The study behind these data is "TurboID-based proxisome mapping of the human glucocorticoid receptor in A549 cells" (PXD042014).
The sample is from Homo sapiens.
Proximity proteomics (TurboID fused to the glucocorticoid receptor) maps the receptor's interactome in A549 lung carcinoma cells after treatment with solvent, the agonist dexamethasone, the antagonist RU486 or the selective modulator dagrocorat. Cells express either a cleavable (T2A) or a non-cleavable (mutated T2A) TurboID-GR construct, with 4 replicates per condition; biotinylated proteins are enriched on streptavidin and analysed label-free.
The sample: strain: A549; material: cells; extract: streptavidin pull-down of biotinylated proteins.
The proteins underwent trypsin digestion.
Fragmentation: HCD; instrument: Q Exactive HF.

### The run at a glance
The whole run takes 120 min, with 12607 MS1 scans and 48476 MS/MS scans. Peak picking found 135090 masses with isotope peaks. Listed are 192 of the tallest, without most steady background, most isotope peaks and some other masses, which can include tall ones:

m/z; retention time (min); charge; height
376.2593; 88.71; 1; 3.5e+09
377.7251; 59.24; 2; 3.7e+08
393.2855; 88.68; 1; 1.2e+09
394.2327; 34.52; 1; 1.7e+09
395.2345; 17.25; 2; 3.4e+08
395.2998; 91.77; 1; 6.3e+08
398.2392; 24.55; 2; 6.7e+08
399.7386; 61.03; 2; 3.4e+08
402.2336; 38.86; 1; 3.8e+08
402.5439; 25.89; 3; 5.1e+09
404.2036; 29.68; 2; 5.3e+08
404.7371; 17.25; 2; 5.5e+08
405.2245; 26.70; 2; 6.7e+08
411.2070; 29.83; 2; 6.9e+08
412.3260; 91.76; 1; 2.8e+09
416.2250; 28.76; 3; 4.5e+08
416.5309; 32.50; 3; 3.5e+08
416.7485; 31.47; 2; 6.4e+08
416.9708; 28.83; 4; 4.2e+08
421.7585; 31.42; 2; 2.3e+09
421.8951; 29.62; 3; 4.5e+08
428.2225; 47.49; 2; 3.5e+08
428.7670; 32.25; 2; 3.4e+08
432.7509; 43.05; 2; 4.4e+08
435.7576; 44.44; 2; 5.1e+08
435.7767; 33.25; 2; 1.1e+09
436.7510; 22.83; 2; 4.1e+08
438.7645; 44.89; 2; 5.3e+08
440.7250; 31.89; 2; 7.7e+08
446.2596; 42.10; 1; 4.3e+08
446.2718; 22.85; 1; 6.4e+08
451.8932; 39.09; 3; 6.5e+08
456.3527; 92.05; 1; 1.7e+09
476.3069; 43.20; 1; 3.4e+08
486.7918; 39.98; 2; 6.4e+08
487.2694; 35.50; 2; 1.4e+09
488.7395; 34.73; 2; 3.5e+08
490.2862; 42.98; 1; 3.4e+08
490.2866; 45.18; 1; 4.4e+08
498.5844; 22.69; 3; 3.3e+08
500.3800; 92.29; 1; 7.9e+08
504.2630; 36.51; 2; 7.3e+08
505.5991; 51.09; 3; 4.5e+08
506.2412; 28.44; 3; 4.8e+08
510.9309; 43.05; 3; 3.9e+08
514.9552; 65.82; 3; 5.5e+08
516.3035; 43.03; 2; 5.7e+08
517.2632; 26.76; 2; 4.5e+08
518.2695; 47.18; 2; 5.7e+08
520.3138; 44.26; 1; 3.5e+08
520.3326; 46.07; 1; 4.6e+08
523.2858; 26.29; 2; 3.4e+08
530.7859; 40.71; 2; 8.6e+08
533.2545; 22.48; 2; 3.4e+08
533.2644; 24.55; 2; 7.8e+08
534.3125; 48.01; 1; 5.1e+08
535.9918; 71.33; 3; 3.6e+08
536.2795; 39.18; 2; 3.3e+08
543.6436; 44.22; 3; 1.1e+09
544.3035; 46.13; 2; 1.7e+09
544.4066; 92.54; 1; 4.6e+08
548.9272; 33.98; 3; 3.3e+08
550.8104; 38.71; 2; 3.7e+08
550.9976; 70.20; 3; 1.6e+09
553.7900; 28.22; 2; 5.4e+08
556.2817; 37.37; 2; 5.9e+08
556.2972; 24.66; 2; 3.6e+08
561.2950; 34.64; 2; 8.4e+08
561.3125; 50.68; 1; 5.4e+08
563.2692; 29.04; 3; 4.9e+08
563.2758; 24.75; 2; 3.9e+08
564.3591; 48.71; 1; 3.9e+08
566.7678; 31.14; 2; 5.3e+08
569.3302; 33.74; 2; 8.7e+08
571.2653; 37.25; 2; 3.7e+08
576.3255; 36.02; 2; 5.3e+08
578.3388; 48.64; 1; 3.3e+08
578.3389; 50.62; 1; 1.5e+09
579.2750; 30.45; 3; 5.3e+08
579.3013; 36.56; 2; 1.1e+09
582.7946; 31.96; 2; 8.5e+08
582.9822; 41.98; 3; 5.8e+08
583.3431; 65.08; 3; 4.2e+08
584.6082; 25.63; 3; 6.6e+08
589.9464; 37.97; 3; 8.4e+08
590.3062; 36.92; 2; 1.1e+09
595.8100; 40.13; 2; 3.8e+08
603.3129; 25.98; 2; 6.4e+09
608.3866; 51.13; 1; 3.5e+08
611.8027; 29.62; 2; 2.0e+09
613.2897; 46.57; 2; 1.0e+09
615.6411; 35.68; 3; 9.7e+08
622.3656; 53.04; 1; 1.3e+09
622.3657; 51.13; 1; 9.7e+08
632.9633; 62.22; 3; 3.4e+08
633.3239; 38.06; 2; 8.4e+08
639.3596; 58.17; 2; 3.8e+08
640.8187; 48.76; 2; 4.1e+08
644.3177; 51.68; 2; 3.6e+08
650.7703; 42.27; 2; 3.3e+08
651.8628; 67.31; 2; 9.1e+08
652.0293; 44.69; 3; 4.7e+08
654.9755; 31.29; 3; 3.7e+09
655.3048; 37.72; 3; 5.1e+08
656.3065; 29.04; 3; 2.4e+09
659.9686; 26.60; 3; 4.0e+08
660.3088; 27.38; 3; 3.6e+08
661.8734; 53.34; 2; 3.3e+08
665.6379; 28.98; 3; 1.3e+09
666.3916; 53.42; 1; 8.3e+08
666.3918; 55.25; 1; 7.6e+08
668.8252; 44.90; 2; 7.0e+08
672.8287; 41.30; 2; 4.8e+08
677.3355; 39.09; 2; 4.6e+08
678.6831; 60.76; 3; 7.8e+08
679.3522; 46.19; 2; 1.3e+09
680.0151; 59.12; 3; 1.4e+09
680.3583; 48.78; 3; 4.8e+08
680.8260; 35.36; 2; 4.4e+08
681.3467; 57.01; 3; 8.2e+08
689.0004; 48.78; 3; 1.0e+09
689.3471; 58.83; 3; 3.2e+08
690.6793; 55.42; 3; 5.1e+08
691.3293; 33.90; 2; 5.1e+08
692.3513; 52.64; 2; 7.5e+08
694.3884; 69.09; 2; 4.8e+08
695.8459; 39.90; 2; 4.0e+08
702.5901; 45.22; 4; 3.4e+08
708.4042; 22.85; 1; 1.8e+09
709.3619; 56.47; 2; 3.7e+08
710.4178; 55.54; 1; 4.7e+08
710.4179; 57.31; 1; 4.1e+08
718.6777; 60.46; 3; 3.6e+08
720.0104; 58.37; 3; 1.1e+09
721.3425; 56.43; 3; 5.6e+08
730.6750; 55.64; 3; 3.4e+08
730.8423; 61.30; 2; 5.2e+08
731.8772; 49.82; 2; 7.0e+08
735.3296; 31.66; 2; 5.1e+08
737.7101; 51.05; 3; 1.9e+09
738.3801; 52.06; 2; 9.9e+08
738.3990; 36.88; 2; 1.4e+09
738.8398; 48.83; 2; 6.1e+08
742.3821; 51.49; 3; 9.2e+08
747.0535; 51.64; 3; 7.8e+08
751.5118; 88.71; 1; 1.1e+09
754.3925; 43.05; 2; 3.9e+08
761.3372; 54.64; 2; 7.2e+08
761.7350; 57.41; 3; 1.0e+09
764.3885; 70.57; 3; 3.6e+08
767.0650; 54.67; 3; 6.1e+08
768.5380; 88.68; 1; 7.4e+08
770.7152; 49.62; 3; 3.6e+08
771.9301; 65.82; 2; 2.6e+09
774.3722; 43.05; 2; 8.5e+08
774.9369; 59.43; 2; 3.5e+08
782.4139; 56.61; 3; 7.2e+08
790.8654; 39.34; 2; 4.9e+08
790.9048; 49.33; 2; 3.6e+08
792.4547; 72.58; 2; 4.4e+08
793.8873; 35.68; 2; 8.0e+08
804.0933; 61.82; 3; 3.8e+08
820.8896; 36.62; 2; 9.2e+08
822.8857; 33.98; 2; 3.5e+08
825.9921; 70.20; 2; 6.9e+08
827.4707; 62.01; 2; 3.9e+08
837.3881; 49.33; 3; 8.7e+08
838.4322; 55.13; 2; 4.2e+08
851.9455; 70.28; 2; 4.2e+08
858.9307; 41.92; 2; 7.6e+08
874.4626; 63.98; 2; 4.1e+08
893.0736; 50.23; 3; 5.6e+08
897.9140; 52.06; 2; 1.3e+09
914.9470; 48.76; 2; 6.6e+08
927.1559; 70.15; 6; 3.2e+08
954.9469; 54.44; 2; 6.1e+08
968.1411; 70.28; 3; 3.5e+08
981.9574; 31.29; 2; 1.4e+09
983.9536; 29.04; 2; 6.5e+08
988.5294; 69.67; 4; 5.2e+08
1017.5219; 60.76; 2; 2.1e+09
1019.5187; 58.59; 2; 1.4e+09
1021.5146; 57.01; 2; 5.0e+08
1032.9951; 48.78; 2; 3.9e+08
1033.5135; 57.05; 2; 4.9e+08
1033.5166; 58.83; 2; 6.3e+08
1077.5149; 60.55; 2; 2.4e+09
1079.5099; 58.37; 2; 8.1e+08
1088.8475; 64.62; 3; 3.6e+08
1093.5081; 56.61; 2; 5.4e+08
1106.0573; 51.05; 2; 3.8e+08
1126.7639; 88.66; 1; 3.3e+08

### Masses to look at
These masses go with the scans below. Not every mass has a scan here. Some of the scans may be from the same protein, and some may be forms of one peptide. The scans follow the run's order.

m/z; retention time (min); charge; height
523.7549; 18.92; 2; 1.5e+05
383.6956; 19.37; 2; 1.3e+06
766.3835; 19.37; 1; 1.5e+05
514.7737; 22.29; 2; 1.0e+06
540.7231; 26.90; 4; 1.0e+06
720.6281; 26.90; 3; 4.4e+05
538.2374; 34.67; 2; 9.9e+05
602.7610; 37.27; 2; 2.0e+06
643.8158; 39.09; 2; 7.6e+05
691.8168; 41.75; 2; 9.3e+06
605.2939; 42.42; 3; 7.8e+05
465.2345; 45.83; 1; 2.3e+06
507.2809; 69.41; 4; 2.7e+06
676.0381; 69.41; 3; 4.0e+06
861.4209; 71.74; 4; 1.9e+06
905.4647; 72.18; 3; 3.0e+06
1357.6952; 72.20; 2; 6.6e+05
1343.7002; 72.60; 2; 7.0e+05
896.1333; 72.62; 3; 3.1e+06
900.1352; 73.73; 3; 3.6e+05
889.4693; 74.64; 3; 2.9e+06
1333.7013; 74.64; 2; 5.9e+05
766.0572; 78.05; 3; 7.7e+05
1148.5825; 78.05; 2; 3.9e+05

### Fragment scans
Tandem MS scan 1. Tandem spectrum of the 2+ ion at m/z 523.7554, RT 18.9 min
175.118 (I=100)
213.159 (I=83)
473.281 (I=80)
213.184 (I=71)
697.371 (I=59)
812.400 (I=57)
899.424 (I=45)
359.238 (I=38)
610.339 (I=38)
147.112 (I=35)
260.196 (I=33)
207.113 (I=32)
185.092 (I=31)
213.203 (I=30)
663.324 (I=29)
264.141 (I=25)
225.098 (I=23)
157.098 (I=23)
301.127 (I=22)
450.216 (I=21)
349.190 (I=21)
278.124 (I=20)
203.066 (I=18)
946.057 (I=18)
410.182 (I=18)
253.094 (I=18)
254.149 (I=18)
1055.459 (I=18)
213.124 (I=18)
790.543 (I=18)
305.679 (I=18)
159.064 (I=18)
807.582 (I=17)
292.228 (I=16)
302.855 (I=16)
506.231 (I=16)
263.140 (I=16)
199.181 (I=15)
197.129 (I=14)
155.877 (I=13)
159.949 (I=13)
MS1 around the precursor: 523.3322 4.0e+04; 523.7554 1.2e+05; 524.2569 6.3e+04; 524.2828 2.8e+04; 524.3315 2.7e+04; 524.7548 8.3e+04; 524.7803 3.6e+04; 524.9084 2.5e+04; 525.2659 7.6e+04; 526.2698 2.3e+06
Suggested sequence: FSDSHNALR (almost certain, 99%)
From: Nuclear pore membrane glycoprotein 210 (NUP210, Q8TEM1)
Peaks accounted for: 175.118 is y1, 203.066 is internal-SD, 207.113 is a2, 225.098 is internal-SH, 349.190 is y6 2+, 359.238 is y3, 450.216 is y8 2+, 473.281 is y4, 610.339 is y5, 697.371 is y6, 812.400 is y7, 899.424 is y8

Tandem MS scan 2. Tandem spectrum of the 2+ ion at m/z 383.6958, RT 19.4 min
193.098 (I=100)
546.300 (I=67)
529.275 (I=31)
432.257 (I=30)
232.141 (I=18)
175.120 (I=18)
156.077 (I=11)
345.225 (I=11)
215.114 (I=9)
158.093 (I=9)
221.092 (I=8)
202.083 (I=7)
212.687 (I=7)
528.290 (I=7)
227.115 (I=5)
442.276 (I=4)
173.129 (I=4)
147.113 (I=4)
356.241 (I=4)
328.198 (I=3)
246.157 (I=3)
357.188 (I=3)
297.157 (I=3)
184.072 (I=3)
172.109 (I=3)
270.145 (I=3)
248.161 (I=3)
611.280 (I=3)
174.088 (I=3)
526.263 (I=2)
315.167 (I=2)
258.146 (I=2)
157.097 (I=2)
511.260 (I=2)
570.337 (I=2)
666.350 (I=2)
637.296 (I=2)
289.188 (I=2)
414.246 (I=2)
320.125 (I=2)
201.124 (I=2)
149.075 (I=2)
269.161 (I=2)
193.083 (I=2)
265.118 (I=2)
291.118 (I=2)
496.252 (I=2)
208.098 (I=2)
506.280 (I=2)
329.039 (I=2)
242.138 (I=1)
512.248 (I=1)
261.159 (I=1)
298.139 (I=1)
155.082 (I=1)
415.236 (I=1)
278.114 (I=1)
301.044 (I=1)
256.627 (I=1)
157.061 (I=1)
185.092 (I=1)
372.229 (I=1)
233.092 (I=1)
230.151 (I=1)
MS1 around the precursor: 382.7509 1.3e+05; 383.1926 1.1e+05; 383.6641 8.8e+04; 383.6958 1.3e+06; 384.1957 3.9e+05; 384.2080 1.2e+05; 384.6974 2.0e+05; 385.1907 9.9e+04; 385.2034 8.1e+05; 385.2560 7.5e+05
Suggested sequence: GYNSIGR (almost certain, 99%)
From: Heterogeneous nuclear ribonucleoprotein H (HNRNPH1, P31943) (or a close relative)
Peaks accounted for: 158.093 is y1-NH3, 173.129 is internal-SI-CO, 174.088 is internal-NS-CO, 175.120 is y1, 184.072 is internal-NS-H2O, 193.098 is a2, 201.124 is internal-SI, 202.083 is internal-NS, 215.114 is y2-NH3, 221.092 is b2, 232.141 is y2, 258.146 is internal-SIG, 278.114 is internal-YN, 297.157 is internal-NSI-H2O, 315.167 is internal-NSI, 328.198 is y3-NH3, 345.225 is y3, 414.246 is y4-H2O, 432.257 is y4, 528.290 is y5-H2O, 529.275 is y5-NH3, 546.300 is y5

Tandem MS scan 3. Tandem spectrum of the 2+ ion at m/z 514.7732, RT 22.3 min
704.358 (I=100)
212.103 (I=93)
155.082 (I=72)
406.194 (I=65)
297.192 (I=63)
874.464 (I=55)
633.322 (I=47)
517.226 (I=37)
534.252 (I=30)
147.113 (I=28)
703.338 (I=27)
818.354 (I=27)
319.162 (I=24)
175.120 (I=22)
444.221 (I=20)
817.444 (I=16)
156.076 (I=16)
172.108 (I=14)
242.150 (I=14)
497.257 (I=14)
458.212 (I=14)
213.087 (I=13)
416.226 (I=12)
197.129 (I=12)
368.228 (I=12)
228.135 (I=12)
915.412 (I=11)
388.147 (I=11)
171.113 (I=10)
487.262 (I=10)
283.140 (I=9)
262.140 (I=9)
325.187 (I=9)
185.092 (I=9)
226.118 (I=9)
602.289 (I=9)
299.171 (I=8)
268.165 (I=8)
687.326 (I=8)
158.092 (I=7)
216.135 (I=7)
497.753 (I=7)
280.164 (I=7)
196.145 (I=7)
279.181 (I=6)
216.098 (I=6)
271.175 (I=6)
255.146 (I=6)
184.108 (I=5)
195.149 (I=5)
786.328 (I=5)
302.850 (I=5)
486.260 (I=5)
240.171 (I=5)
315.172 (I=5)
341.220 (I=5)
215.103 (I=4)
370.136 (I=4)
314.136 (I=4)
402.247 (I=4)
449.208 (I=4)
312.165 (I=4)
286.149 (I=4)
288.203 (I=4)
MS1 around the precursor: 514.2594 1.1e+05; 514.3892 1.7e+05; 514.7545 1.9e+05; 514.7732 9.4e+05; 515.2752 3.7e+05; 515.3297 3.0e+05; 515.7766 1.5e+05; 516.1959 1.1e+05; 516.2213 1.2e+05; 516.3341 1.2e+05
Suggested sequence: GPGLAVQSGDK (almost certain, 99%)
From: RNA-binding protein 14 (RBM14, Q96PK6)
Peaks accounted for: 147.113 is y1, 155.082 is b2, 171.113 is internal-GL, 184.108 is a3, 212.103 is b3, 216.098 is internal-QS, 228.135 is internal-VQ, 242.150 is internal-GLA, 262.140 is y2, 268.165 is internal-PGL, 297.192 is a4, 299.171 is internal-AVQ, 319.162 is y3, 325.187 is b4, 341.220 is internal-GLAV, 388.147 is internal-QSGD, 406.194 is y4, 486.260 is y10 2+, 517.226 is y5-NH3, 534.252 is y5, 633.322 is y6, 687.326 is y7-NH3, 704.358 is y7, 817.444 is y8, 874.464 is y9

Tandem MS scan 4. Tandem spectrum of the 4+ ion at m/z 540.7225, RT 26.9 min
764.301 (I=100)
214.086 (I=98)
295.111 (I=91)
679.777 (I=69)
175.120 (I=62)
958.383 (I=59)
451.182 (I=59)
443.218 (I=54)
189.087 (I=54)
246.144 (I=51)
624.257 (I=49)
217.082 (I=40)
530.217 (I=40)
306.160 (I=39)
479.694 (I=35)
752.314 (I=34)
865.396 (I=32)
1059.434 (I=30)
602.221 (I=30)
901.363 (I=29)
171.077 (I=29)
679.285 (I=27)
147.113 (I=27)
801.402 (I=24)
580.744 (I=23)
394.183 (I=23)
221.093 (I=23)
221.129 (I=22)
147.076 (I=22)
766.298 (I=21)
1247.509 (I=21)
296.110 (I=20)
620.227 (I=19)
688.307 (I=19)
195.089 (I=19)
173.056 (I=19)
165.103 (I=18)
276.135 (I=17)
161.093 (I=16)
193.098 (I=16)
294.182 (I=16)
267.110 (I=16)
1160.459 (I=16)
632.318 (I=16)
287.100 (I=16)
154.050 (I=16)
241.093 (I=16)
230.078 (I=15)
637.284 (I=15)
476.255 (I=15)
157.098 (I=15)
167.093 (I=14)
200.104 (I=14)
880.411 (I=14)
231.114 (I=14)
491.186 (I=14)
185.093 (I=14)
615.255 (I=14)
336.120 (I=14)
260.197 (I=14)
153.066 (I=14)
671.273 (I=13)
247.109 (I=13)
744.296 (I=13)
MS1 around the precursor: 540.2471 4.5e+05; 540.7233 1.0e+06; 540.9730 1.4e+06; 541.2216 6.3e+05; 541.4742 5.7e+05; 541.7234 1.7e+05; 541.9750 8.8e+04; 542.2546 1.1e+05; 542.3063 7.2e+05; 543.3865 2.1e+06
Suggested sequence: YGDGGSTFQSTTGHC(cys)VHMR (highly likely, 90%)
From: Heterogeneous nuclear ribonucleoprotein H (HNRNPH1, P31943)
Peaks accounted for: 161.093 is internal-ST-CO, 167.093 is internal-GH-CO, 171.077 is internal-ST-H2O, 173.056 is internal-GD, 175.120 is y1, 189.087 is internal-ST, 193.098 is a2, 195.089 is internal-GH, 221.093 is b2, 230.078 is internal-GDG, 276.135 is internal-FQ, 287.100 is internal-GDGG, 306.160 is y2, 336.120 is b3, 443.218 is y3, 451.182 is y6 2+, 479.694 is y7 2+, 530.217 is y8 2+, 580.744 is y9 2+, 615.255 is y10-H2O 2+, 620.227 is b7-H2O, 624.257 is y10 2+, 679.285 is y11-H2O 2+, 679.777 is y11-NH3 2+, 764.301 is y5, 901.363 is y6, 958.383 is y7, 1059.434 is y8, 1247.509 is y10

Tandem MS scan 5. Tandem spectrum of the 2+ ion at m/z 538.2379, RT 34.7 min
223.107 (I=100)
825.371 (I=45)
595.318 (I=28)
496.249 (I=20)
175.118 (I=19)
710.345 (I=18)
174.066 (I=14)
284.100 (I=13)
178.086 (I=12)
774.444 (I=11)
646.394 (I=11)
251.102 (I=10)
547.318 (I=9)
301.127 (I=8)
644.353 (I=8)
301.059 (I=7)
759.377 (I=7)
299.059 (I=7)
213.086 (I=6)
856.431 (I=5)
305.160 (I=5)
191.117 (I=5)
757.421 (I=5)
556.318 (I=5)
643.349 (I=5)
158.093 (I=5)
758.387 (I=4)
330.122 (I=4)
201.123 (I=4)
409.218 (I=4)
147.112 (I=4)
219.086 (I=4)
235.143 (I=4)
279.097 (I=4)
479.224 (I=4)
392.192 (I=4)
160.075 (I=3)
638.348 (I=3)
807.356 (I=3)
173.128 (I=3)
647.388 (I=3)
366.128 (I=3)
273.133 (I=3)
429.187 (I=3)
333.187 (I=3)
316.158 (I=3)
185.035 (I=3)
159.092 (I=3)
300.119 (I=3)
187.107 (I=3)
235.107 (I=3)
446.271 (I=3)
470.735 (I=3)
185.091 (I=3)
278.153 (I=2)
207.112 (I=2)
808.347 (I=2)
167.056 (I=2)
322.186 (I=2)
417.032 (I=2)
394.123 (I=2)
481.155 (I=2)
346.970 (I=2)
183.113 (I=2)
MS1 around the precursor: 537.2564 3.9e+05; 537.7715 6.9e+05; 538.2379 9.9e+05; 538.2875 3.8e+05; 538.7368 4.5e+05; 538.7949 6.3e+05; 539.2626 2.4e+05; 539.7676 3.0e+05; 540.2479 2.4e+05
Suggested sequence: SYDDVSSFR (almost certain, 99%)
From: Probable rRNA-processing protein EBP2 (EBNA1BP2, Q99848)
Peaks accounted for: 158.093 is y1-NH3, 175.118 is y1, 187.107 is internal-VS, 207.112 is internal-SF-CO, 223.107 is a2, 235.107 is internal-SF, 251.102 is b2, 279.097 is internal-YD, 305.160 is y2-NH3, 322.186 is y2, 366.128 is b3, 392.192 is y3-NH3, 394.123 is internal-YDD, 409.218 is y3, 479.224 is y4-NH3, 481.155 is b4, 496.249 is y4, 595.318 is y5, 710.345 is y6, 807.356 is y7-H2O, 808.347 is y7-NH3, 825.371 is y7

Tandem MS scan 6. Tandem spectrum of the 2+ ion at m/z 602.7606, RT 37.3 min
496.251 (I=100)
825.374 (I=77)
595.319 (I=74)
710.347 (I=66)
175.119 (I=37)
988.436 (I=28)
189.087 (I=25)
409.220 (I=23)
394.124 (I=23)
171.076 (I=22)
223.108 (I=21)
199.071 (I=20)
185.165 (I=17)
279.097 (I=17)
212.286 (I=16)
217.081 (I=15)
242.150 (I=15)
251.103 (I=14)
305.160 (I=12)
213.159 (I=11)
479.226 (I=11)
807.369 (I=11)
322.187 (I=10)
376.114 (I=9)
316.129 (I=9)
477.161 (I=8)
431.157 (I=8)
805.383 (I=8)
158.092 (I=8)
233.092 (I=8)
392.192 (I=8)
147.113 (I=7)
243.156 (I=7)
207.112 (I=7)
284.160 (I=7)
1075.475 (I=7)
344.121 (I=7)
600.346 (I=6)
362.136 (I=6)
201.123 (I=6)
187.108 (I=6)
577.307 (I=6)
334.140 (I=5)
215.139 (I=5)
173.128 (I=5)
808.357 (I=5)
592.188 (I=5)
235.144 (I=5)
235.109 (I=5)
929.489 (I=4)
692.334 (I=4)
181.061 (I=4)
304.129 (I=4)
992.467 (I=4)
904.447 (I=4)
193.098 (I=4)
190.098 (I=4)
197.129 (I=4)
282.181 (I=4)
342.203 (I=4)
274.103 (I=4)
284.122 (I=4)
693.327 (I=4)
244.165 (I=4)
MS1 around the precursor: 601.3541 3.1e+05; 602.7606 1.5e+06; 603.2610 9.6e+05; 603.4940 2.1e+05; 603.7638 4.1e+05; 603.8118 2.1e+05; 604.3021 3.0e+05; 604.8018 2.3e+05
Compared with scan 5, this peptide measures about 129.05 Da heavier. Shared peaks include scan 5's y1, y2, y3, y4, y5, y6 and y7.
Suggested sequence: ESYDDVSSFR (almost certain, 99%)
From: Probable rRNA-processing protein EBP2 (EBNA1BP2, Q99848)
Peaks accounted for: 158.092 is y1-NH3, 175.119 is y1, 187.108 is internal-VS, 189.087 is a2, 199.071 is b2-H2O, 207.112 is internal-SF-CO, 217.081 is b2, 223.108 is internal-SY-CO, 233.092 is internal-SY-H2O, 235.109 is internal-SF, 251.103 is internal-SY, 279.097 is internal-YD, 305.160 is y2-NH3, 322.187 is y2, 362.136 is b3-H2O, 392.192 is y3-NH3, 394.124 is internal-YDD, 409.220 is y3, 477.161 is b4-H2O, 479.226 is y4-NH3, 496.251 is y4, 577.307 is y5-H2O, 592.188 is b5-H2O, 595.319 is y5, 692.334 is y6-H2O, 710.347 is y6, 807.369 is y7-H2O, 825.374 is y7, 988.436 is y8, 1075.475 is y9

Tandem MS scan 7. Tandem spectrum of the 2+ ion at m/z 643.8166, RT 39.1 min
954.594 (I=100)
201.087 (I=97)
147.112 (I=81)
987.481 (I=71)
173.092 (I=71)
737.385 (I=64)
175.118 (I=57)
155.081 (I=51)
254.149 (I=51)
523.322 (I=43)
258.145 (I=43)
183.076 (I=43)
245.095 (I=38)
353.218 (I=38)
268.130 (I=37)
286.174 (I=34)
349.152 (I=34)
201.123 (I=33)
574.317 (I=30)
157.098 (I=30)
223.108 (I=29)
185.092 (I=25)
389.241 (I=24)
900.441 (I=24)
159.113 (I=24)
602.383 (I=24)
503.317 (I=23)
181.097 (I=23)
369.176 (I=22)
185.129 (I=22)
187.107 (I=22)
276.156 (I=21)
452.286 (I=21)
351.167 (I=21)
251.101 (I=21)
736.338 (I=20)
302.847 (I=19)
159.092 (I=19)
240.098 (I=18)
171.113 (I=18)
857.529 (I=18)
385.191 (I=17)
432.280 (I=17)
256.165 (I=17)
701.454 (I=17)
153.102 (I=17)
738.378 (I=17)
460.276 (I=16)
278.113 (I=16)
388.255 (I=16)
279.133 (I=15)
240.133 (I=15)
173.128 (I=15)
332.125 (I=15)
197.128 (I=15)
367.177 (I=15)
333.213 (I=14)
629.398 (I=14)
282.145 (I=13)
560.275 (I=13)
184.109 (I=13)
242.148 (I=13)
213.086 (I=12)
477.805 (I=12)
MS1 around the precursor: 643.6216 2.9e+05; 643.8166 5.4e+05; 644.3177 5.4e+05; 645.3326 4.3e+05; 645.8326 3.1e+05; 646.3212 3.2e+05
Suggested sequence: EAVSYYNALEK (almost certain, 99%)
From: Protein Spindly (SPDL1, Q96EA4)
Peaks accounted for: 147.112 is y1, 173.092 is a2, 183.076 is b2-H2O, 201.087 is b2, 258.145 is y2-H2O, 276.156 is y2, 282.145 is b3-H2O, 349.152 is internal-YNA, 369.176 is b4-H2O, 389.241 is y3, 460.276 is y4, 574.317 is y5, 737.385 is y6, 900.441 is y7, 987.481 is y8

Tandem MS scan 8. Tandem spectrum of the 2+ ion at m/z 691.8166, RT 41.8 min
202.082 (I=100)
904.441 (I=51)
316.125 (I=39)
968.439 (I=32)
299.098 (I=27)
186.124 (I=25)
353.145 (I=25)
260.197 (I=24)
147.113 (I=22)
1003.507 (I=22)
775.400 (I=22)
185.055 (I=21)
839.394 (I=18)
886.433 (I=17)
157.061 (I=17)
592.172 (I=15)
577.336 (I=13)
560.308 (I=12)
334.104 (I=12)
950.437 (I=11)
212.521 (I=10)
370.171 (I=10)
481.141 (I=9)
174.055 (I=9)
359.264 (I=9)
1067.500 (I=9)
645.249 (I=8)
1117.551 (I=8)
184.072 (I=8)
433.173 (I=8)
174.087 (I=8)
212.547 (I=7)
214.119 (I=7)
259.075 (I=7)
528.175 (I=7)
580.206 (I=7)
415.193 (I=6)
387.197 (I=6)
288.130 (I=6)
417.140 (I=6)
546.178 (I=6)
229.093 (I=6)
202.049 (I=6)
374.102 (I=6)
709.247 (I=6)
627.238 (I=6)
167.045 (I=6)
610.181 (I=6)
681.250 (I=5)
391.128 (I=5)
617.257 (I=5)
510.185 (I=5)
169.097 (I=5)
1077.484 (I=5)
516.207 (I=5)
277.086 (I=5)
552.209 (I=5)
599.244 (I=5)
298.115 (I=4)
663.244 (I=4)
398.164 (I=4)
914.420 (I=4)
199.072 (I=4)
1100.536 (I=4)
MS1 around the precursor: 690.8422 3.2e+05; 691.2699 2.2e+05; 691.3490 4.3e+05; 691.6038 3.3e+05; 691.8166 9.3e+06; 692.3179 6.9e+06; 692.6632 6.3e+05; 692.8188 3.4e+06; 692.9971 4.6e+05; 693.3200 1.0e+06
Suggested sequence: SNNVEM(ox)DW(diox)VLK (highly likely, 90%)
From: Heterogeneous nuclear ribonucleoprotein H (HNRNPH1, P31943)
Peaks accounted for: 147.113 is y1, 174.087 is a2, 184.072 is b2-H2O, 185.055 is b2-NH3, 186.124 is internal-NV-CO, 202.082 is b2, 214.119 is internal-NV, 229.093 is internal-NN, 259.075 is internal-EM(ox)-H2O, 260.197 is y2, 277.086 is internal-EM(ox), 288.130 is a3, 298.115 is b3-H2O, 299.098 is b3-NH3, 316.125 is b3, 334.104 is internal-DW(diox), 359.264 is y3, 387.197 is a4, 398.164 is b4-NH3, 415.193 is b4, 433.173 is internal-DW(diox)V, 481.141 is internal-M(ox)DW(diox), 560.308 is y4-NH3, 577.336 is y4, 580.206 is internal-M(ox)DW(diox)V, 610.181 is internal-EM(ox)DW(diox), 775.400 is y6-CH4SO, 839.394 is y6, 904.441 is y7-CH4SO, 968.439 is y7, 1003.507 is y8-CH4SO, 1067.500 is y8, 1117.551 is y9-CH4SO

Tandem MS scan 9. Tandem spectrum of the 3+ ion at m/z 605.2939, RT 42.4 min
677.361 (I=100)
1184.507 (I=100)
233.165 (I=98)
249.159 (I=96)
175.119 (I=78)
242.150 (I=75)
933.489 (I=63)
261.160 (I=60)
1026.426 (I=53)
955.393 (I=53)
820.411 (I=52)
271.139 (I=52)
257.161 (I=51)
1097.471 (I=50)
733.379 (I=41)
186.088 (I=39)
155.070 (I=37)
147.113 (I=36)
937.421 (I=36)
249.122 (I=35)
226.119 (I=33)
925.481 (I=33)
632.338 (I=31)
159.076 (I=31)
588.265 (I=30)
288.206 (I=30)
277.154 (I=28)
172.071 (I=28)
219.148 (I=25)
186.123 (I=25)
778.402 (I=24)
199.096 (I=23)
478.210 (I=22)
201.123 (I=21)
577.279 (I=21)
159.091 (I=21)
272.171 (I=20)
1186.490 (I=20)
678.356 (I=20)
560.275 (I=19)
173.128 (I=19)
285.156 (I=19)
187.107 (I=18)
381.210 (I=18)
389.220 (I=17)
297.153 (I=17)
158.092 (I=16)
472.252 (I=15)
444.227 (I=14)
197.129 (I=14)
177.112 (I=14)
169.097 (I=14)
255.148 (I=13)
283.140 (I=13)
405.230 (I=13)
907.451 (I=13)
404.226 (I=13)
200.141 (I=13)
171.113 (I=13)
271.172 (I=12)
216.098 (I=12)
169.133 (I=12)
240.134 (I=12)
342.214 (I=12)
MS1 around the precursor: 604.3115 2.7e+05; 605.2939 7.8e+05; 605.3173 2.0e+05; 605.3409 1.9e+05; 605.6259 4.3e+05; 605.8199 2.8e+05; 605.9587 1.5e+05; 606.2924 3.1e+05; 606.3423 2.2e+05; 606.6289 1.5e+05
Suggested sequence: IFVGNVSAAC(cys)TSQELR (highly likely, 90%)
From: RNA-binding protein 14 (RBM14, Q96PK6)
Peaks accounted for: 158.092 is y1-NH3, 175.119 is y1, 233.165 is a2, 261.160 is b2, 271.139 is internal-VGN, 271.172 is y2-NH3, 288.206 is y2, 342.214 is b3-H2O, 478.210 is y7 2+, 632.338 is y5, 733.379 is y6, 955.393 is y7, 1026.426 is y8, 1097.471 is y9, 1184.507 is y10

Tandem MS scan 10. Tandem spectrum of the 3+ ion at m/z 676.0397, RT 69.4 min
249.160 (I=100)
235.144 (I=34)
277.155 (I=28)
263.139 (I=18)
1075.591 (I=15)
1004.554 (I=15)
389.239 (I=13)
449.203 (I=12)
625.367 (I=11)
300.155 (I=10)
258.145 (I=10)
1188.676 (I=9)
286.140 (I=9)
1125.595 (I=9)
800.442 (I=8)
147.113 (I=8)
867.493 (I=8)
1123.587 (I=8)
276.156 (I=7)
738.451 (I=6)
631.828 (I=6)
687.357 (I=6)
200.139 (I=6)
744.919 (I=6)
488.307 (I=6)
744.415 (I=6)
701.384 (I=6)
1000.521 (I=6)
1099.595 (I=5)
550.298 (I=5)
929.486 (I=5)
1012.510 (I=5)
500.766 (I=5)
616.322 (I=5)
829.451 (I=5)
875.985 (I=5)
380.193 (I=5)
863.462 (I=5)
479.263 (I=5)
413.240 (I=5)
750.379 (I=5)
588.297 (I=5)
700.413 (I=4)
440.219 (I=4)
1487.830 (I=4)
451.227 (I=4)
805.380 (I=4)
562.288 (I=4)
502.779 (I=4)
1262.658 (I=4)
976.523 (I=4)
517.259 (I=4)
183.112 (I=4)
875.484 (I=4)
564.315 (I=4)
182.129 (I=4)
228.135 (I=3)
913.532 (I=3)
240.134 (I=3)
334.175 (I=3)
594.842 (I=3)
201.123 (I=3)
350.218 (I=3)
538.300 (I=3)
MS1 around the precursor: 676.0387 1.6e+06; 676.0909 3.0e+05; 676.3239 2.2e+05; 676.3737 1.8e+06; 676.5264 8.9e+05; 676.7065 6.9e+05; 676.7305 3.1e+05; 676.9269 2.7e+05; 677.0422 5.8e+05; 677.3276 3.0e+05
Suggested sequence: YIYVADILAHEIHVLEK (almost certain, 99%)
From: Serum paraoxonase/arylesterase 2 (PON2, Q15165)
Peaks accounted for: 147.113 is y1, 235.144 is internal-YV-CO, 249.160 is a2, 258.145 is y2-H2O, 263.139 is internal-YV, 276.156 is y2, 277.155 is b2, 286.140 is internal-VAD, 300.155 is internal-ADI, 334.175 is internal-YVA, 350.218 is internal-IHV, 380.193 is internal-HEI, 389.239 is y3, 413.240 is internal-ADIL, 440.219 is b3, 449.203 is internal-YVAD, 451.227 is internal-LAHE, 479.263 is internal-EIHV, 488.307 is y4, 502.779 is y8 2+, 538.300 is y9 2+, 594.842 is y10 2+, 625.367 is y5, 701.384 is b12 2+, 738.451 is y6, 744.415 is y13 2+, 744.919 is y13 2+ isotope, 867.493 is y7, 875.484 is y15 2+, 875.985 is b15 2+, 1004.554 is y8, 1075.591 is y9, 1188.676 is y10, 1487.830 is y13
Likely interfering peptide: QVFFELNGQLR (2+), giving 228.135 is b2, 700.413 is y6, 829.451 is y7, 976.523 is y8, 1123.587 is y9

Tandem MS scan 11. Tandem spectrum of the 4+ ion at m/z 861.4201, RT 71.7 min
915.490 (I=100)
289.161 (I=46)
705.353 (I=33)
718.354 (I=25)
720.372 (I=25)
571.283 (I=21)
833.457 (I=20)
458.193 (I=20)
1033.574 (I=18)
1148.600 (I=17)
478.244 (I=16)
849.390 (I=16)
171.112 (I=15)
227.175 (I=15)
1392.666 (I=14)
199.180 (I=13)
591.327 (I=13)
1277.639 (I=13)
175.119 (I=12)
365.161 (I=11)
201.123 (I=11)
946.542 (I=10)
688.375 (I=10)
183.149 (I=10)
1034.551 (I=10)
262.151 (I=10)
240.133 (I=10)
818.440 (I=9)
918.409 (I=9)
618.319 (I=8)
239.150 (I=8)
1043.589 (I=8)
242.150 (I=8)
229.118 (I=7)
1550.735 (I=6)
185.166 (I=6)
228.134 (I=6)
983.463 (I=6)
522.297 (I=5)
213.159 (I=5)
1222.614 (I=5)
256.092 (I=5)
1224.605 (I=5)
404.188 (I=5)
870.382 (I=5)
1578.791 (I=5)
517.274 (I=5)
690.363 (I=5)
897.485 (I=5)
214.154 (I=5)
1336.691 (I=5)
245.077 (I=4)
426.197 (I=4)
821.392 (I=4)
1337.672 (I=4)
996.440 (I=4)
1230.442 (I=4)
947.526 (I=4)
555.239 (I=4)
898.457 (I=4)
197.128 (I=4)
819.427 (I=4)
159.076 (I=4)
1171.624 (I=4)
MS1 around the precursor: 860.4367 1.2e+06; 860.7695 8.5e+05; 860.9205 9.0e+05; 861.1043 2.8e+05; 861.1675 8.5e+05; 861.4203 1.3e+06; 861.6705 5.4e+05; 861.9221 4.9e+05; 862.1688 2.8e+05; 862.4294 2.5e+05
Suggested sequence: RGEDLFMCMDIQLVEALCGFQKPISTLDNR (almost certain, 99%)
From: DnaJ homolog subfamily A member 1 (DNAJA1, P31689)
Peaks accounted for: 175.119 is y1, 185.166 is internal-LV-CO, 201.123 is internal-IS, 213.159 is internal-LV, 214.154 is internal-IQ-CO, 229.118 is internal-DL, 242.150 is internal-IQ, 245.077 is internal-ED, 289.161 is y2, 404.188 is y3, 458.193 is b4, 517.274 is y4, 522.297 is y9 2+, 571.283 is b5, 618.319 is y5, 688.375 is y12 2+, 705.353 is y6, 718.354 is b6, 818.440 is y7, 821.392 is a7, 849.390 is b7, 897.485 is y8-H2O, 898.457 is y8-NH3, 915.490 is y8, 1043.589 is y9, 1171.624 is y10, 1550.735 is y27 2+
Likely interfering peptide: GLGTDEDSLIEIICSR (2+), giving 171.112 is b2, 228.134 is b3, 262.151 is y2, 365.161 is y3, 478.244 is y4, 591.327 is y5, 720.372 is y6, 833.457 is y7, 946.542 is y8, 1033.574 is y9, 1148.600 is y10, 1277.639 is y11, 1392.666 is y12

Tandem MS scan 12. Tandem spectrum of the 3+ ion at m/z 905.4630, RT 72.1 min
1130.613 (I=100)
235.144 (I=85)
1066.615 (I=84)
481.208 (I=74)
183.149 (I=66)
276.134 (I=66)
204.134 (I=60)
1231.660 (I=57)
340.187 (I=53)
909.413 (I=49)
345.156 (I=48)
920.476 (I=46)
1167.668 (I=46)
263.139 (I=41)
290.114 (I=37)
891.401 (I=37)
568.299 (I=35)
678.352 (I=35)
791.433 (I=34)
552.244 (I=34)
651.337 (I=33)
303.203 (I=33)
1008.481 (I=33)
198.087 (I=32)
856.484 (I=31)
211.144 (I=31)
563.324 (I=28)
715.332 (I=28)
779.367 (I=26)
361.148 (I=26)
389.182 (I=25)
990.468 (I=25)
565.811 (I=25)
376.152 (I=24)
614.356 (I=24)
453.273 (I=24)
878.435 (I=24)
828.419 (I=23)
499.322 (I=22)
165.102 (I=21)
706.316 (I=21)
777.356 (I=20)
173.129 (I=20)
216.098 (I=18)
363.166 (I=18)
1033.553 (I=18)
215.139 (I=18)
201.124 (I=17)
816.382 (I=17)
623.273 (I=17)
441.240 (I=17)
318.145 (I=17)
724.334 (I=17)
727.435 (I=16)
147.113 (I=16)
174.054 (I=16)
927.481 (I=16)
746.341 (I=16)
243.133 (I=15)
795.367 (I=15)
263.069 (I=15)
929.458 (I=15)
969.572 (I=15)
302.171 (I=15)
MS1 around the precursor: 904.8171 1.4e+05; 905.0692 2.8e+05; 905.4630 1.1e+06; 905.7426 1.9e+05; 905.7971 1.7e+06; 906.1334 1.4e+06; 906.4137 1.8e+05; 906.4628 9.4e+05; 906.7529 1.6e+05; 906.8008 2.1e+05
Suggested sequence: YVW(diox)AATAGGVFQSITPIEIDM(ox)IVGK (highly likely, 90%)
From: Profilin-2 (PFN2, P35080)
Peaks accounted for: 147.113 is y1, 173.129 is internal-SI-CO, 183.149 is internal-PI-CO, 198.087 is internal-QS-H2O, 201.124 is internal-SI, 204.134 is y2, 211.144 is internal-PI, 215.139 is internal-IT, 216.098 is internal-QS, 235.144 is a2, 243.133 is internal-IE, 263.069 is internal-DM(ox), 263.139 is b2, 276.134 is internal-FQ, 290.114 is internal-W(diox)A, 302.171 is internal-SIT, 303.203 is y3, 318.145 is internal-VW(diox), 340.187 is internal-PIE, 345.156 is internal-FQS-H2O, 361.148 is internal-W(diox)AA, 363.166 is internal-FQS, 376.152 is internal-IDM(ox), 389.182 is internal-VW(diox)A, 453.273 is internal-PIEI, 481.208 is b3, 499.322 is y5-CH4SO, 552.244 is b4, 563.324 is y5, 565.811 is y10 2+, 568.299 is internal-PIEID, 678.352 is y6, 706.316 is b6-H2O, 715.332 is internal-PIEIDM(ox), 724.334 is b6, 727.435 is y7-CH4SO, 777.356 is b7-H2O, 791.433 is y7, 795.367 is b7, 856.484 is y8-CH4SO, 891.401 is b9-H2O, 909.413 is b9, 920.476 is y8, 990.468 is b10-H2O, 1008.481 is b10, 1033.553 is y9, 1066.615 is y10-CH4SO, 1130.613 is y10, 1167.668 is y11-CH4SO, 1231.660 is y11

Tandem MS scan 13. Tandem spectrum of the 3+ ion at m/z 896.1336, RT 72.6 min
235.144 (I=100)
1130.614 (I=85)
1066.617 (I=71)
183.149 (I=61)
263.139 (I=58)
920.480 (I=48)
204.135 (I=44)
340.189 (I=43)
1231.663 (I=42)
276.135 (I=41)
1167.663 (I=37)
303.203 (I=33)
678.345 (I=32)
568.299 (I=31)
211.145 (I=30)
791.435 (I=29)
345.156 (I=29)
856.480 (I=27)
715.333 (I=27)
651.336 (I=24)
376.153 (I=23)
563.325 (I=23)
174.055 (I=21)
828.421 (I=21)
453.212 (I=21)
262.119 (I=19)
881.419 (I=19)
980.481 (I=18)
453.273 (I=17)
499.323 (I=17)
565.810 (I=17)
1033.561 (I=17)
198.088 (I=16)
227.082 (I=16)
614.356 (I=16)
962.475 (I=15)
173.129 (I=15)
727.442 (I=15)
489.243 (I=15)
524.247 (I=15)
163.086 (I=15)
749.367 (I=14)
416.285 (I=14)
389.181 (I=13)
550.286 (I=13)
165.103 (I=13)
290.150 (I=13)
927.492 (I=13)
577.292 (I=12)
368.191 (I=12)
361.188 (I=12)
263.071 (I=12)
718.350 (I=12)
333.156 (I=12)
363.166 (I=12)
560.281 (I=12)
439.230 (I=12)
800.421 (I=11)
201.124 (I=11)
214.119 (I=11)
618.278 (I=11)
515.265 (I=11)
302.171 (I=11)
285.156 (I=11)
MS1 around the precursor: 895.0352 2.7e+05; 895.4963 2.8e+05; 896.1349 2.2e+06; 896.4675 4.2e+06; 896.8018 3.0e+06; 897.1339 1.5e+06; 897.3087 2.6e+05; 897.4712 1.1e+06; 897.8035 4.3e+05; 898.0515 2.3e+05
Against scan 12, this peptide measures about 27.99 Da lighter. Recurring here: that scan's y5, y6, y7, y8, y9, y10, y10 2+ and y11. Shifted by that mass: scan 12's b3 to 453.212, b4 to 524.247, b9 to 881.419, b10 to 980.481.
Suggested sequence: YVW(kyn)AATAGGVFQSITPIEIDM(ox)IVGK (highly likely, 90%)
From: Profilin-2 (PFN2, P35080)
Peaks accounted for: 173.129 is internal-SI-CO, 183.149 is internal-PI-CO, 201.124 is internal-SI, 204.135 is y2, 211.145 is internal-PI, 214.119 is internal-GGV, 235.144 is a2, 262.119 is internal-W(kyn)A, 263.071 is internal-DM(ox), 263.139 is b2, 276.135 is internal-FQ, 285.156 is internal-AGGV, 290.150 is internal-VW(kyn), 302.171 is internal-SIT, 303.203 is y3, 333.156 is internal-W(kyn)AA, 340.189 is internal-PIE, 345.156 is internal-FQS-H2O, 361.188 is internal-VW(kyn)A, 363.166 is internal-FQS, 376.153 is internal-IDM(ox), 416.285 is y4, 453.212 is b3, 453.273 is internal-PIEI, 499.323 is y5-CH4SO, 524.247 is b4, 563.325 is y5, 565.810 is y10 2+, 568.299 is internal-PIEID, 614.356 is y6-CH4SO, 678.345 is y6, 715.333 is internal-PIEIDM(ox), 749.367 is b7-H2O, 791.435 is y7, 856.480 is y8-CH4SO, 881.419 is b9, 920.480 is y8, 962.475 is b10-H2O, 980.481 is b10, 1033.561 is y9, 1066.617 is y10-CH4SO, 1130.614 is y10, 1167.663 is y11-CH4SO, 1231.663 is y11

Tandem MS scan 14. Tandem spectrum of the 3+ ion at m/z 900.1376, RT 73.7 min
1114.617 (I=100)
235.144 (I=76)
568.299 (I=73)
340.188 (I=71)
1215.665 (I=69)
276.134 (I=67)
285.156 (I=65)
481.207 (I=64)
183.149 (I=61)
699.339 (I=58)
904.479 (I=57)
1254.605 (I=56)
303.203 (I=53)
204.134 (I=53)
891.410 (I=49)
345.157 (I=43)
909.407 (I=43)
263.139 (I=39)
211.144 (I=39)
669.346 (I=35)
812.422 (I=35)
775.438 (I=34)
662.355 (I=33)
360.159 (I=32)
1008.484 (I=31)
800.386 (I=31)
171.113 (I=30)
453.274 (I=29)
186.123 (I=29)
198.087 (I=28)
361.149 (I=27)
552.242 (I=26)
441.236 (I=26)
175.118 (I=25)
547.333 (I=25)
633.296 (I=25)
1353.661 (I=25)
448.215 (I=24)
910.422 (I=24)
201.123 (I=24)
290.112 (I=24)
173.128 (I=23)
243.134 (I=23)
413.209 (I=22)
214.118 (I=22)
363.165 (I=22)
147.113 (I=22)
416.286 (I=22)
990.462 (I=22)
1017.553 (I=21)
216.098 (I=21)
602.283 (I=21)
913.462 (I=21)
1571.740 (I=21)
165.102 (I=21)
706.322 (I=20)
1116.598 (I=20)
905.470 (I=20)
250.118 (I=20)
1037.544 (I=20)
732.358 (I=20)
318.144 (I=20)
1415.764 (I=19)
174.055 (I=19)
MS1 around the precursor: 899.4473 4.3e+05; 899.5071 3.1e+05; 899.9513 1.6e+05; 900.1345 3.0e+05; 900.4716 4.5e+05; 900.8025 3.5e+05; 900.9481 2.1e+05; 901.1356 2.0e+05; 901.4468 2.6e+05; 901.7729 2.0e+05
Against scan 12, this peptide measures about 15.98 Da lighter. Shared peaks include scan 12's b2, b3, b4, b9, b10, y1, y2 and y3. Shifted by that mass: that scan's y10 to 1114.617, y11 to 1215.665.
Suggested sequence: YVW(diox)AATAGGVFQSITPIEIDMIVGK (highly likely, 90%)
From: Profilin-2 (PFN2, P35080)
Peaks accounted for: 147.113 is y1, 186.123 is y2-H2O, 204.134 is y2, 214.118 is internal-GGV, 235.144 is a2, 263.139 is b2, 285.156 is internal-AGGV, 303.203 is y3, 340.188 is internal-PIE, 345.157 is internal-FQS-H2O, 360.159 is internal-IDM, 361.149 is internal-W(diox)AA, 363.165 is internal-FQS, 416.286 is y4, 441.236 is internal-TPIE, 453.274 is internal-PIEI, 481.207 is b3, 547.333 is y5, 552.242 is b4, 568.299 is internal-PIEID, 662.355 is y6, 699.339 is internal-PIEIDM, 706.322 is b6-H2O, 775.438 is y7, 904.479 is y8, 909.407 is b9, 990.462 is b10-H2O, 1008.484 is b10, 1114.617 is y10, 1215.665 is y11

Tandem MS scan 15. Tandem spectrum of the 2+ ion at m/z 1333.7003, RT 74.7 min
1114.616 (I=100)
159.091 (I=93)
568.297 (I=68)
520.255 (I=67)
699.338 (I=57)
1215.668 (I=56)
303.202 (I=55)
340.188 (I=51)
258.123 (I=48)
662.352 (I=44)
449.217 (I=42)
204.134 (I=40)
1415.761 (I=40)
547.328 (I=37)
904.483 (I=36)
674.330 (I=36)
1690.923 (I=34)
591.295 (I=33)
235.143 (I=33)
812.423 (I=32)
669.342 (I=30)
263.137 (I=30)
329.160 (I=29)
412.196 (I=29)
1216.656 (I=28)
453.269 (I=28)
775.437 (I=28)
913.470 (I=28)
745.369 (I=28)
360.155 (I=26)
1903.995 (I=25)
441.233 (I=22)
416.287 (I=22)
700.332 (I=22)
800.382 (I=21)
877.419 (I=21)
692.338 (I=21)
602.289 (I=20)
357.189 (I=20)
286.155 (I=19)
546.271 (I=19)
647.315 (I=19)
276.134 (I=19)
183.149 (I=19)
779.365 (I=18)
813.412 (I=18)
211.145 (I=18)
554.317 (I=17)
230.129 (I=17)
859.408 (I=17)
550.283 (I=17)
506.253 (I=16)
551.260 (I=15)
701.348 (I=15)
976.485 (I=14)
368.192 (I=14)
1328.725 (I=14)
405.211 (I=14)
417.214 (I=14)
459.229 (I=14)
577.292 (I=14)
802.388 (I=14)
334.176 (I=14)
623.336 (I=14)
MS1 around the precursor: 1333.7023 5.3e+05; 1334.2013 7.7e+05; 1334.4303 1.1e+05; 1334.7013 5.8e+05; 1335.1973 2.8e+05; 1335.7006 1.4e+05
Against scan 14, the neutral mass is about 32.00 Da lighter. Shared peaks include that scan's y3, y4, y5, y6, y7, y8, y10 and y11. Moved by the same mass: scan 14's b9 to 877.419, b10 to 976.485.
Suggested sequence: YVWAATAGGVFQSITPIEIDMIVGK (almost certain, 99%)
From: Profilin-2 (PFN2, P35080)
Peaks accounted for: 159.091 is immonium W, 183.149 is internal-PI-CO, 204.134 is y2, 211.145 is internal-PI, 230.129 is internal-WA-CO, 235.143 is a2, 258.123 is internal-WA, 263.137 is b2, 276.134 is internal-FQ, 286.155 is internal-VW, 303.202 is y3, 329.160 is internal-WAA, 340.188 is internal-PIE, 357.189 is internal-VWA, 360.155 is internal-IDM, 416.287 is y4, 441.233 is internal-TPIE, 449.217 is b3, 453.269 is internal-PIEI, 459.229 is internal-DMIV, 520.255 is b4, 547.328 is y5, 568.297 is internal-PIEID, 591.295 is b5, 662.352 is y6, 674.330 is b6-H2O, 692.338 is b6, 699.338 is internal-PIEIDM, 745.369 is b7-H2O, 775.437 is y7, 802.388 is b8-H2O, 859.408 is b9-H2O, 877.419 is b9, 904.483 is y8, 976.485 is b10, 1114.616 is y10, 1215.668 is y11, 1415.761 is y13, 1690.923 is y15, 1903.995 is y18

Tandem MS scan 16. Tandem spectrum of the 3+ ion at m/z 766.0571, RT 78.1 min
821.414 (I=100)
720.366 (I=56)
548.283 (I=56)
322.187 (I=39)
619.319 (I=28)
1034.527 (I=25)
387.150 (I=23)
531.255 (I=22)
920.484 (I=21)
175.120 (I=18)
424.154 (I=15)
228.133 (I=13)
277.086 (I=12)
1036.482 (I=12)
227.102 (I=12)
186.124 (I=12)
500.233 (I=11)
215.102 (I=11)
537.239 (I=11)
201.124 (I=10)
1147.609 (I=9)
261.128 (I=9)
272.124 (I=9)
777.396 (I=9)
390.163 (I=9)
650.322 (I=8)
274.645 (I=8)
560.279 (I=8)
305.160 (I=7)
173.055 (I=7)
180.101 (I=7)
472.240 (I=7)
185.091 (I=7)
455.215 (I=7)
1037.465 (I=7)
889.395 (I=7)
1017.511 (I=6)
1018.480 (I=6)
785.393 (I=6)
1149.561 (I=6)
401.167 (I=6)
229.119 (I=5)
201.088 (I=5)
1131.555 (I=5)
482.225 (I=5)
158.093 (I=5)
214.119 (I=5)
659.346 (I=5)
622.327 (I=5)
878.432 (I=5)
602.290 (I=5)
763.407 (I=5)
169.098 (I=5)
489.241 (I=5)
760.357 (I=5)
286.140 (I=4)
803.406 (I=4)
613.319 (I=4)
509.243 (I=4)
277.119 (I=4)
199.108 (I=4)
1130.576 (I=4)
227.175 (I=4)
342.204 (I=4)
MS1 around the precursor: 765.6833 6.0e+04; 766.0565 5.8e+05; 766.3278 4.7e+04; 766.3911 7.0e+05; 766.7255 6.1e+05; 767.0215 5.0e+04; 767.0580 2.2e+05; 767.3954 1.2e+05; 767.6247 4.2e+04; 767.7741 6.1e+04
Suggested sequence: GDVDILM(ox)EFLLNVTTAPEFR (almost certain, 99%)
From: Cytochrome b-c1 complex subunit 2, mitochondrial (UQCRC2, P22695)
Peaks accounted for: 158.093 is y1-NH3, 169.098 is internal-AP, 173.055 is b2, 175.120 is y1, 186.124 is internal-NV-CO, 199.108 is internal-PE-CO, 201.124 is internal-VT, 214.119 is internal-NV, 215.102 is internal-DV, 227.102 is internal-PE, 227.175 is internal-IL, 228.133 is internal-LN, 229.119 is internal-DI, 261.128 is internal-LM(ox), 272.124 is b3, 274.645 is y4 2+, 277.086 is internal-M(ox)E, 277.119 is internal-EF, 305.160 is y2-NH3, 322.187 is y2, 342.204 is internal-DIL, 387.150 is b4, 424.154 is internal-M(ox)EF, 472.240 is a5, 482.225 is b5-H2O, 489.241 is internal-DILM(ox), 500.233 is b5, 531.255 is y4-NH3, 537.239 is internal-LM(ox)EF, 548.283 is y4, 602.290 is y5-NH3, 613.319 is b6, 619.319 is y5, 720.366 is y6, 760.357 is b7, 803.406 is y7-H2O, 821.414 is y7, 889.395 is b8, 920.484 is y8, 1034.527 is y9, 1130.576 is y10-NH3, 1147.609 is y10

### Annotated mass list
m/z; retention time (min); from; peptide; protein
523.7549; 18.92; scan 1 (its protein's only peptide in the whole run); FSDSHNALR; NUP210 (rests on one peptide)
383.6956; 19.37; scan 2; GYNSIGR; HNRNPH1 (or a close relative)
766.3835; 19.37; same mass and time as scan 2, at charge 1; GYNSIGR; HNRNPH1 (or a close relative)
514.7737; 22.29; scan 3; GPGLAVQSGDK; RBM14
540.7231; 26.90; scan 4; YGDGGSTFQSTTGHC(cys)VHMR; HNRNPH1
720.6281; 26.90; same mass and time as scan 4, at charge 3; YGDGGSTFQSTTGHC(cys)VHMR; HNRNPH1
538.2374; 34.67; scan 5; SYDDVSSFR; EBNA1BP2
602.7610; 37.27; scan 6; ESYDDVSSFR; EBNA1BP2
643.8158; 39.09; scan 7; EAVSYYNALEK; SPDL1
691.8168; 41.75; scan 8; SNNVEM(ox)DW(diox)VLK; HNRNPH1
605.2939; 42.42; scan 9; IFVGNVSAAC(cys)TSQELR; RBM14
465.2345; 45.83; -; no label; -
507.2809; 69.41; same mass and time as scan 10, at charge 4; YIYVADILAHEIHVLEK; PON2
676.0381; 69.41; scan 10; YIYVADILAHEIHVLEK; PON2
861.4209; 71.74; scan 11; RGEDLFMCMDIQLVEALCGFQKPISTLDNR; DNAJA1
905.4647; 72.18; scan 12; YVW(diox)AATAGGVFQSITPIEIDM(ox)IVGK; PFN2
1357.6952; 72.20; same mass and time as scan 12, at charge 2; YVW(diox)AATAGGVFQSITPIEIDM(ox)IVGK; PFN2
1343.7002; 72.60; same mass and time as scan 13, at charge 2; YVW(kyn)AATAGGVFQSITPIEIDM(ox)IVGK; PFN2
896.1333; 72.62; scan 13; YVW(kyn)AATAGGVFQSITPIEIDM(ox)IVGK; PFN2
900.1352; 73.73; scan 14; YVW(diox)AATAGGVFQSITPIEIDMIVGK; PFN2
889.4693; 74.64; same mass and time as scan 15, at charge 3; YVWAATAGGVFQSITPIEIDMIVGK; PFN2
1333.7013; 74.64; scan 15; YVWAATAGGVFQSITPIEIDMIVGK; PFN2
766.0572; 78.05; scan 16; GDVDILM(ox)EFLLNVTTAPEFR; UQCRC2
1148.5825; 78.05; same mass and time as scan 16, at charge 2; GDVDILM(ox)EFLLNVTTAPEFR; UQCRC2

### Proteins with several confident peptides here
- Scans 2, 4 and 8: 3 peptides of Heterogeneous nuclear ribonucleoprotein H (HNRNPH1, P31943). These scans cover residues 88-98, 218-224 and 276-294 of its 449 residues. 1 of the peptides could also come from a close relative.
- Scans 3 and 9: 2 peptides of RNA-binding protein 14 (RBM14, Q96PK6). These scans cover residues 81-96 and 154-164 of its 669 residues.
- Scans 5 and 6: 2 peptides of Probable rRNA-processing protein EBP2 (EBNA1BP2, Q99848). These scans cover residues 263-272 of its 306 residues.